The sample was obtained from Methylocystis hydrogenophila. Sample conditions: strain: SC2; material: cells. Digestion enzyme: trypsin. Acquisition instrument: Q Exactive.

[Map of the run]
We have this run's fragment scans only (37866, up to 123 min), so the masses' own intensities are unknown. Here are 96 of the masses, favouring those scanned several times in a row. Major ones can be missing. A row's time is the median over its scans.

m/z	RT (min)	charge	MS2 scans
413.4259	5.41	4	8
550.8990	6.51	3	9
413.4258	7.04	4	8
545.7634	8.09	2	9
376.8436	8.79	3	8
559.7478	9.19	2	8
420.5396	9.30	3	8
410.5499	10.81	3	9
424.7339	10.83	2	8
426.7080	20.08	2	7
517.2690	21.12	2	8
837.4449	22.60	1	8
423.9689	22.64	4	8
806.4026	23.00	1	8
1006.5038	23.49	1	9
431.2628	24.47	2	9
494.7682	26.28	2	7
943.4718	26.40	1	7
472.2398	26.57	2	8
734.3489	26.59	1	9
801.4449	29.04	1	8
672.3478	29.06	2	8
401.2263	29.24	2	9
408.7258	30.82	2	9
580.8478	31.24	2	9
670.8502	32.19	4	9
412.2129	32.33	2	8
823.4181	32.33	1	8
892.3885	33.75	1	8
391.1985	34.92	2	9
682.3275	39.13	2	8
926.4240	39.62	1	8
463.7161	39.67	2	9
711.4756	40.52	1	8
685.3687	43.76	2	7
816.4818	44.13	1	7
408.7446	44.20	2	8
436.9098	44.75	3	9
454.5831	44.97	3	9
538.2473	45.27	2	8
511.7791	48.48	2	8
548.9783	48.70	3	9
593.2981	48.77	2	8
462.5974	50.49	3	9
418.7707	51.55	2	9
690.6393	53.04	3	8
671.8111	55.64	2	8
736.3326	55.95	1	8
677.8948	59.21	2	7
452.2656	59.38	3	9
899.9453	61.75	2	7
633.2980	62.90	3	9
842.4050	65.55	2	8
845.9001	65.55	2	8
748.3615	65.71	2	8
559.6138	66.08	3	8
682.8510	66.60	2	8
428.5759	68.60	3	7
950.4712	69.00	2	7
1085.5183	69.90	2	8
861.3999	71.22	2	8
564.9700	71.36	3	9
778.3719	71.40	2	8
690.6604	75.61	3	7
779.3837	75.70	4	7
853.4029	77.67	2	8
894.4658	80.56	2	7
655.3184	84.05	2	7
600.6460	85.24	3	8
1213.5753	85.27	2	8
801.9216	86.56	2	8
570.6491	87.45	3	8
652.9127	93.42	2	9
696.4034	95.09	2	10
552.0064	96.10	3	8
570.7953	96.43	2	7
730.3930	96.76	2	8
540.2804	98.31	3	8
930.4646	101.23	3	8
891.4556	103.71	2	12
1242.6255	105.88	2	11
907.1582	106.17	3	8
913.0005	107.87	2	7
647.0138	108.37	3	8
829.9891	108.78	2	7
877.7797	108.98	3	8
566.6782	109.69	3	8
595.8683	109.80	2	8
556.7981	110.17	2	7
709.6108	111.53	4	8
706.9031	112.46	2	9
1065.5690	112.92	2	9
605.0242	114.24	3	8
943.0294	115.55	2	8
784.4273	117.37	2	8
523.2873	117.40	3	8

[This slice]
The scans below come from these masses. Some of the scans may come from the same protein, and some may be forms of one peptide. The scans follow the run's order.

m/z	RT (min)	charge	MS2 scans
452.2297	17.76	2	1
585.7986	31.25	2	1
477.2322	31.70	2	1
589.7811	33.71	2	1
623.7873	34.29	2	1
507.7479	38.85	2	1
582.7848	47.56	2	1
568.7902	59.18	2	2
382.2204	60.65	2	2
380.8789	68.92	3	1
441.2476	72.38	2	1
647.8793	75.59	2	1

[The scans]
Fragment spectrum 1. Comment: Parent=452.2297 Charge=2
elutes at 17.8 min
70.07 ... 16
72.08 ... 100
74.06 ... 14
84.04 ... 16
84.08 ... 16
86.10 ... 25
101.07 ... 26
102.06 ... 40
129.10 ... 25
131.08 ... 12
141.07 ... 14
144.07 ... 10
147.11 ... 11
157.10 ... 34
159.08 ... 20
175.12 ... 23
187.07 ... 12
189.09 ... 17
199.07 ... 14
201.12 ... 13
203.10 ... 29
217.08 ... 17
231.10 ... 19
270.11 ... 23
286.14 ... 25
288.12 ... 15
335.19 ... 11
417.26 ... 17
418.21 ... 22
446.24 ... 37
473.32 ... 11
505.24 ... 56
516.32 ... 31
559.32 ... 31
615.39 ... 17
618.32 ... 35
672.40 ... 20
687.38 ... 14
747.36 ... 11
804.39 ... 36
Assigned peaks: 175.12: y1; 446.24: y4; 559.32: y5; 687.38: y6; 217.08: b2; 335.19: y6-H2O^2; 199.07: b2-H2O; 189.09: a2; 70.07: P immonium; 74.06: T immonium; 84.04: Q-NH3 immonium; 86.10: L/I immonium; 101.07: Q immonium
Sequence: DTQLSSPR, very high
From: Outer membrane assembly lipoprotein YfiO (EHO51_12180, A0A3G8M7Z8, Methylocystis rosea)

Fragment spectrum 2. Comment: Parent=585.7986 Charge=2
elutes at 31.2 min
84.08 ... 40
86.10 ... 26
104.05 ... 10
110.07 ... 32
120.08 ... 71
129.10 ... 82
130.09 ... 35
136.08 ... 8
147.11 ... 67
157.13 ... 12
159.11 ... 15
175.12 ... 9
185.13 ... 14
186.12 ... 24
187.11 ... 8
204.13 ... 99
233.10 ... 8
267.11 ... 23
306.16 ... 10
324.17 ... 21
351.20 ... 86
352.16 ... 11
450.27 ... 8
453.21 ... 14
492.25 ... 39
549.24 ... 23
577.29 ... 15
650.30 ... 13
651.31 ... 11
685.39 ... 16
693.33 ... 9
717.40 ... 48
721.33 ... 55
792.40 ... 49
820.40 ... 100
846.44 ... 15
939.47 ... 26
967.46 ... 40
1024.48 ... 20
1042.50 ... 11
Assigned peaks: 147.11: y1; 204.13: y2; 351.20: y3; 450.27: y4; 549.24: b5; 721.33: b7; 820.40: b8; 967.46: b9; 1024.48: b10; 129.10: y1-H2O; 130.09: y1-NH3; 186.12: y2-H2O; 187.11: y2-NH3; 352.16: b7-H2O^2; 693.33: a7; 792.40: a8; 939.47: a9; 577.29: precursor-NH3^2; 84.08: K-NH3 immonium; 120.08: F immonium; 136.08: Y immonium
Sequence: RYGGDTAVFGK, very high
From: Formylmethanofuran dehydrogenase subunit C (F7D13_14975, A0ABX6EMK8, Methylocystis rosea)

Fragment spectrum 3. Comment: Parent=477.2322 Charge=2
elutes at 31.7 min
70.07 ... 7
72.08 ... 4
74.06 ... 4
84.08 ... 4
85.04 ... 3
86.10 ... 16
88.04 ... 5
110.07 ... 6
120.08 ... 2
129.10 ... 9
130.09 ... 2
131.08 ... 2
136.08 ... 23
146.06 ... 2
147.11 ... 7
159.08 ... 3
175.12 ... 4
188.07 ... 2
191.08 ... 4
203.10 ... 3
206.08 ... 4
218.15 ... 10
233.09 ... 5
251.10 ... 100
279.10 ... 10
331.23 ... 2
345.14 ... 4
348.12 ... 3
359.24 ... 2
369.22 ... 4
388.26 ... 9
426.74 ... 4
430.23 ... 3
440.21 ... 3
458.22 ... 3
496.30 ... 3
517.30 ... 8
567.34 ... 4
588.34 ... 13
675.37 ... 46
Assigned peaks: 147.11: y1; 218.15: y2; 331.23: y3; 388.26: y4; 517.30: y5; 588.34: y6; 675.37: y7; 279.10: b2; 129.10: y1-H2O; 130.09: y1-NH3; 348.12: b3-H2O; 88.04: a1; 251.10: a2; 131.08: int. SA-CO; 159.08: int. SA; 345.14: int. SAEG; 84.08: K-NH3 immonium; 86.10: L/I immonium; 136.08: Y immonium
Sequence: DYSAEGLAK, very high
From: Outer membrane assembly lipoprotein YfiO (EHO51_12180, A0A3G8M7Z8, Methylocystis rosea)

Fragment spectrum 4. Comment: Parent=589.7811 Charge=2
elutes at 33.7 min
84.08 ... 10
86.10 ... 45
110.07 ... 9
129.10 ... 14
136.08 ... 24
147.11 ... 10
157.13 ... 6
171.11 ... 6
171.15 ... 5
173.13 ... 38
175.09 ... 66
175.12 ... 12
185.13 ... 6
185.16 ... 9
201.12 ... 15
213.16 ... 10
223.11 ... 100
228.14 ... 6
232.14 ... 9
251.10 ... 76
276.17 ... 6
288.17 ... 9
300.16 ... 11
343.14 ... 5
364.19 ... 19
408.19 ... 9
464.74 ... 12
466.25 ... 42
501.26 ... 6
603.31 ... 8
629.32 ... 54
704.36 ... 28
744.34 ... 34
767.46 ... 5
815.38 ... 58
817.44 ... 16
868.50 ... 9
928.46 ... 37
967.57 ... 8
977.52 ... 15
Assigned peaks: 175.12: y1; 232.14: y2; 466.25: y4; 629.32: y5; 744.34: y6; 815.38: y7; 408.19: y7^2; 928.46: y8; 464.74: y8^2; 251.10: b2; 364.19: b3; 223.11: a2; 157.13: int. LA-CO; 185.13: int. LA; 300.16: int. LAD; 86.10: L/I immonium; 110.07: H immonium; 136.08: Y immonium
Sequence: SYLADYPHGR, very high
From: Outer membrane assembly lipoprotein YfiO (EHO51_12180, A0A3G8M7Z8, Methylocystis rosea)

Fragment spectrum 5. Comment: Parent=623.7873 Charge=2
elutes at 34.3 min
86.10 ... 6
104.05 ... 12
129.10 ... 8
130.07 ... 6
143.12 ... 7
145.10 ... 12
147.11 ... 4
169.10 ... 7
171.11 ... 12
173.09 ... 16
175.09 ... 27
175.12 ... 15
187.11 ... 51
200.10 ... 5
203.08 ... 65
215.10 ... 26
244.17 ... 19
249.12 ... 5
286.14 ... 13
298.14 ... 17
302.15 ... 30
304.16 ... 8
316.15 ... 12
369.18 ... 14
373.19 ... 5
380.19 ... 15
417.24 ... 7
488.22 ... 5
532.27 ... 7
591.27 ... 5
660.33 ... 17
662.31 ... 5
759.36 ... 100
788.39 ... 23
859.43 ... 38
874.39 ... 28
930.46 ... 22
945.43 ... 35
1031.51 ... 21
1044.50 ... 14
Assigned peaks: 175.12: y1; 304.16: y2; 591.27: y5; 662.31: y6; 759.36: y7; 380.19: y7^2; 874.39: y8; 945.43: y9; 1044.50: y10; 203.08: b2; 302.15: b3; 373.19: b4; 488.22: b5; 175.09: a2; 143.12: int. AV-CO; 169.10: int. PA; 171.11: int. AV; 286.14: int. VAD; 104.05: M immonium
Sequence: MAVADPASAEER, very high
From: Outer membrane assembly lipoprotein YfiO (EHO51_12180, A0A3G8M7Z8, Methylocystis rosea)

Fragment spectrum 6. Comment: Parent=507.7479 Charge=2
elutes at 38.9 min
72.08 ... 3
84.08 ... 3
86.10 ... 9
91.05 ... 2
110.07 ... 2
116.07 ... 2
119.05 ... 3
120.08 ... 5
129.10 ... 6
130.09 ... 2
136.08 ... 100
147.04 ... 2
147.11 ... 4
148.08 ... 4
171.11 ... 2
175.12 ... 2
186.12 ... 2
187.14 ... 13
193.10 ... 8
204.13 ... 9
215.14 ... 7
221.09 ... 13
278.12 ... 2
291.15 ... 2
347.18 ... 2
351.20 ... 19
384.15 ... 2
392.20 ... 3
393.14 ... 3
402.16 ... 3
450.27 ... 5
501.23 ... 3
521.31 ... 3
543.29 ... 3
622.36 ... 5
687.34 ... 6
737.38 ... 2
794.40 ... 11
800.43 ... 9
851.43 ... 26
Compared with scan 2, the neutral mass is about 156.10 Da lighter. Recurring here: that scan's y1, y2, y3 and y4. Shifted by that mass: that scan's b5 to 393.14 (b4 here).
Assigned peaks: 147.11: y1; 204.13: y2; 351.20: y3; 450.27: y4; 521.31: y5; 622.36: y6; 737.38: y7; 794.40: y8; 851.43: y9; 221.09: b2; 278.12: b3; 393.14: b4; 129.10: y1-H2O; 130.09: y1-NH3; 186.12: y2-H2O; 193.10: a2; 171.11: int. AV; 72.08: V immonium; 84.08: K-NH3 immonium; 120.08: F immonium; 136.08: Y immonium
Sequence: YGGDTAVFGK, very high
From: Formylmethanofuran dehydrogenase subunit C (F7D13_14975, A0ABX6EMK8, Methylocystis rosea)

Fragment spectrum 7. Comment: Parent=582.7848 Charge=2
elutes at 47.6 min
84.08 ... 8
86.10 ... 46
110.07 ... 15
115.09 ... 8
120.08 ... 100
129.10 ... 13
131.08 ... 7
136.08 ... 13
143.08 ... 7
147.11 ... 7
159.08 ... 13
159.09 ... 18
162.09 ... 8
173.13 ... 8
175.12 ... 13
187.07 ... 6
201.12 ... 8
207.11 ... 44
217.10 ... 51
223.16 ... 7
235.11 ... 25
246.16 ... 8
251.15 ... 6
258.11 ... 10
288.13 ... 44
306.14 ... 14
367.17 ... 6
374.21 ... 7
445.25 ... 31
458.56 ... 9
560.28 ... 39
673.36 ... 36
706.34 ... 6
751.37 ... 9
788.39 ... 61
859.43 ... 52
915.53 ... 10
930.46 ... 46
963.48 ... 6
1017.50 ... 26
Assigned peaks: 175.12: y1; 246.16: y2; 374.21: y3; 445.25: y4; 560.28: y5; 673.36: y6; 788.39: y7; 859.43: y8; 930.46: y9; 1017.50: y10; 235.11: b2; 306.14: b3; 217.10: b2-H2O; 288.13: b3-H2O; 207.11: a2; 115.09: int. AA-CO; 131.08: int. SA-CO; 143.08: int. AA; 159.08: int. SA; 187.07: int. AD; 258.11: int. AAD; 86.10: L/I immonium; 120.08: F immonium
Sequence: FSAADLDAQAR, very high
From: Outer membrane assembly lipoprotein YfiO (EHO51_12180, A0A3G8M7Z8, Methylocystis rosea)

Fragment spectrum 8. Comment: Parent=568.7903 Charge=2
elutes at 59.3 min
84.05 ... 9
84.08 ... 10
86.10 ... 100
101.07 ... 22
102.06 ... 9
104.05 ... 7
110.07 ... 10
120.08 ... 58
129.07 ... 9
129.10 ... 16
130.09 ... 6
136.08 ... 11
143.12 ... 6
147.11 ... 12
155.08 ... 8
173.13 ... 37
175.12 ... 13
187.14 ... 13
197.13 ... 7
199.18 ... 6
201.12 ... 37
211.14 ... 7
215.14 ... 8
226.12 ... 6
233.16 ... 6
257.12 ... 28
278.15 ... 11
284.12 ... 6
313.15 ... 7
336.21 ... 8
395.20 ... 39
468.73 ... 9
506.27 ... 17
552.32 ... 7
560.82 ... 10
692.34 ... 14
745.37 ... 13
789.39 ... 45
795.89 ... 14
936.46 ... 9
Assigned peaks: 175.12: y1; 506.27: y4; 692.34: y6; 789.39: y7; 395.20: y7^2; 936.46: y8; 468.73: y8^2; 201.12: b2; 173.13: a2; 155.08: int. PG; 284.12: int. PGE; 84.05: E-H2O immonium; 86.10: L/I immonium; 102.06: E immonium; 120.08: F immonium; 136.08: Y immonium
Sequence: SIFPGEPYAR, very high
From: Outer membrane assembly lipoprotein YfiO (EHO51_12180, A0A3G8M7Z8, Methylocystis rosea)

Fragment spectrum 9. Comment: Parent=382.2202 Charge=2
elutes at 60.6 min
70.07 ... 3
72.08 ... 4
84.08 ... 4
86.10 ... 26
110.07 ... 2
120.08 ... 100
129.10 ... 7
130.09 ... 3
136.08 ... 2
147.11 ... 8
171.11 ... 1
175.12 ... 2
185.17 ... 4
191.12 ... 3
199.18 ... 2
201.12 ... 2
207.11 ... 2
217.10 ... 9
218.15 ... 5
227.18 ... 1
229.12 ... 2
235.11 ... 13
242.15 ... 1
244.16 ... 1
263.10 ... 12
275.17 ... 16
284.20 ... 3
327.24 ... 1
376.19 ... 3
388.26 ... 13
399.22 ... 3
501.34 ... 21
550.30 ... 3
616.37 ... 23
Assigned peaks: 147.11: y1; 218.15: y2; 275.17: y3; 388.26: y4; 501.34: y5; 616.37: y6; 263.10: b2; 376.19: b3; 129.10: y1-H2O; 130.09: y1-NH3; 201.12: y2-NH3; 235.11: a2; 171.11: int. LG; 199.18: int. LL-CO; 227.18: int. LL; 229.12: int. DL; 242.15: int. LGA; 284.20: int. LLG; 399.22: int. DLLG; 84.08: K-NH3 immonium; 86.10: L/I immonium; 120.08: F immonium
Sequence: FDLLGAK, very high
From: Formylmethanofuran dehydrogenase subunit C (F7D13_14975, A0ABX6EMK8, Methylocystis rosea)

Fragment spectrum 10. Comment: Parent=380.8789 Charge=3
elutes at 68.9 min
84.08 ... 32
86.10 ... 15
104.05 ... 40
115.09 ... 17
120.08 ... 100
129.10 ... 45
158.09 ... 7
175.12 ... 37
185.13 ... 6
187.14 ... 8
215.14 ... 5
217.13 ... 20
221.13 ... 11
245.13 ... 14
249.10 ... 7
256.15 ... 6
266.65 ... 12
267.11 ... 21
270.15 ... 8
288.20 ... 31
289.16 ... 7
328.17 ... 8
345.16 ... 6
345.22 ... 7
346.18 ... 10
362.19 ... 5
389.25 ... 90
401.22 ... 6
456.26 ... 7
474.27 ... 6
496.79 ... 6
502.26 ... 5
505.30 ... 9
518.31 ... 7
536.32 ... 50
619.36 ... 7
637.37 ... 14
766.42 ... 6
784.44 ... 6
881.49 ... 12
Assigned peaks: 175.12: y1; 288.20: y2; 389.25: y3; 536.32: y4; 637.37: y5; 784.44: y6; 881.49: y7; 505.30: y8^2; 158.09: y1-NH3; 518.31: y4-H2O; 619.36: y5-H2O; 766.42: y6-H2O; 496.79: y8-NH3^2; 187.14: int. TL-CO; 215.14: int. TL; 217.13: int. PF-CO; 245.13: int. PF; 328.17: int. PFT-H2O; 346.18: int. PFT; 474.27: int. KPFT; 84.08: K-NH3 immonium; 86.10: L/I immonium; 104.05: M immonium; 120.08: F immonium
Sequence: MKPFTFTLR, very high
From: Formylmethanofuran dehydrogenase subunit C (F7D13_14975, A0ABX6EMK8, Methylocystis rosea)

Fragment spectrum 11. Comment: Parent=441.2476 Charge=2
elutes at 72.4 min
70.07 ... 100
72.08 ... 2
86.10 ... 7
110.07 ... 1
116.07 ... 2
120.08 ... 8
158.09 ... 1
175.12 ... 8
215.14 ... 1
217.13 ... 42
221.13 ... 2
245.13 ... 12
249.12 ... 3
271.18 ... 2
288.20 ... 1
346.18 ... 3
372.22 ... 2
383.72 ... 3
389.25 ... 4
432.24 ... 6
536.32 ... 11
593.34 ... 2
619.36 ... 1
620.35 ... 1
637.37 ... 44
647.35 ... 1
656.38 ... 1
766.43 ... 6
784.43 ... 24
Relative to scan 10, this peptide measures about 259.13 Da lighter. Recurring here: that scan's y1, y2, y3, y4, y5 and y6.
Assigned peaks: 175.12: y1; 288.20: y2; 389.25: y3; 536.32: y4; 637.37: y5; 784.43: y6; 245.13: b2; 346.18: b3; 158.09: y1-NH3; 271.18: y2-NH3; 372.22: y3-NH3; 619.36: y5-H2O; 620.35: y5-NH3; 766.43: y6-H2O; 383.72: y6-H2O^2; 217.13: a2; 432.24: precursor-H2O^2; 215.14: int. TL; 221.13: int. FT-CO; 249.12: int. FT; 70.07: P immonium; 86.10: L/I immonium; 120.08: F immonium
Sequence: PFTFTLR, very high
From: Formylmethanofuran dehydrogenase subunit C (F7D13_14975, A0ABX6EMK8, Methylocystis rosea)

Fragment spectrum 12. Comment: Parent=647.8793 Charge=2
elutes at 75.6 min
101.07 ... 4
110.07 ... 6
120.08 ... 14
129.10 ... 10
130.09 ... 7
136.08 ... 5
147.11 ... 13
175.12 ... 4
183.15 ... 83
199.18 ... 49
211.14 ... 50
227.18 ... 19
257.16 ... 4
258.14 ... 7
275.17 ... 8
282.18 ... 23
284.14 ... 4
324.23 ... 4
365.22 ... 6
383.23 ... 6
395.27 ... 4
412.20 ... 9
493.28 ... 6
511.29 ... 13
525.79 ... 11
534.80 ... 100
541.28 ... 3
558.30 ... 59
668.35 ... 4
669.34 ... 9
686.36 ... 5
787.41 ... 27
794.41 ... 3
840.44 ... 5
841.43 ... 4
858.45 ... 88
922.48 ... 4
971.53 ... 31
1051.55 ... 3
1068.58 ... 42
Assigned peaks: 147.11: y1; 275.17: y2; 558.30: y4; 686.36: y5; 787.41: y6; 858.45: y7; 971.53: y8; 1068.58: y9; 534.80: y9^2; 227.18: b2; 324.23: b3; 129.10: y1-H2O; 130.09: y1-NH3; 257.16: y2-H2O; 258.14: y2-NH3; 669.34: y5-NH3; 840.44: y7-H2O; 841.43: y7-NH3; 1051.55: y9-NH3; 525.79: y9-H2O^2; 199.18: a2; 183.15: int. LP-CO; 211.14: int. LP; 282.18: int. PLA; 284.14: int. PW; 383.23: int. PLAT; 395.27: int. LPLA; 412.20: int. QPW; 511.29: int. PLATQ; 101.07: Q immonium
Sequence: LLPLATQPWQK, very high
From: Outer membrane assembly lipoprotein YfiO (EHO51_12180, A0A3G8M7Z8, Methylocystis rosea)

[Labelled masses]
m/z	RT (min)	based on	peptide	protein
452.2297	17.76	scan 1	DTQLSSPR	Outer membrane assembly lipoprotein YfiO (A0A3G8M7Z8)
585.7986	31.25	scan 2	RYGGDTAVFGK	Formylmethanofuran dehydrogenase subunit C (A0ABX6EMK8)
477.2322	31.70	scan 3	DYSAEGLAK	Outer membrane assembly lipoprotein YfiO (A0A3G8M7Z8)
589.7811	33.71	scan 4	SYLADYPHGR	Outer membrane assembly lipoprotein YfiO (A0A3G8M7Z8)
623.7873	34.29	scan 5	MAVADPASAEER	Outer membrane assembly lipoprotein YfiO (A0A3G8M7Z8)
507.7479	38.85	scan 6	YGGDTAVFGK	Formylmethanofuran dehydrogenase subunit C (A0ABX6EMK8)
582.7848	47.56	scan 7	FSAADLDAQAR	Outer membrane assembly lipoprotein YfiO (A0A3G8M7Z8)
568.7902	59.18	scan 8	SIFPGEPYAR	Outer membrane assembly lipoprotein YfiO (A0A3G8M7Z8)
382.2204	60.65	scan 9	FDLLGAK	Formylmethanofuran dehydrogenase subunit C (A0ABX6EMK8)
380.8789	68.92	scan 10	MKPFTFTLR	Formylmethanofuran dehydrogenase subunit C (A0ABX6EMK8)
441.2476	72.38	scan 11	PFTFTLR	Formylmethanofuran dehydrogenase subunit C (A0ABX6EMK8)
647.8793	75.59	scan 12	LLPLATQPWQK	Outer membrane assembly lipoprotein YfiO (A0A3G8M7Z8)

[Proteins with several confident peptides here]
- Scans 1, 3, 4, 5, 7, 8 and 12: 7 peptides of Outer membrane assembly lipoprotein YfiO (EHO51_12180, A0A3G8M7Z8, Methylocystis rosea). These scans cover residues 273-282, 366-376, 448-458, 482-489, 506-517, 540-548 and 629-638 of its 709 residues.
- Scans 2, 6, 9, 10 and 11: 5 peptides of Formylmethanofuran dehydrogenase subunit C (F7D13_14975, A0ABX6EMK8, Methylocystis rosea). These scans cover residues 1-9, 71-77 and 252-262 of its 269 residues.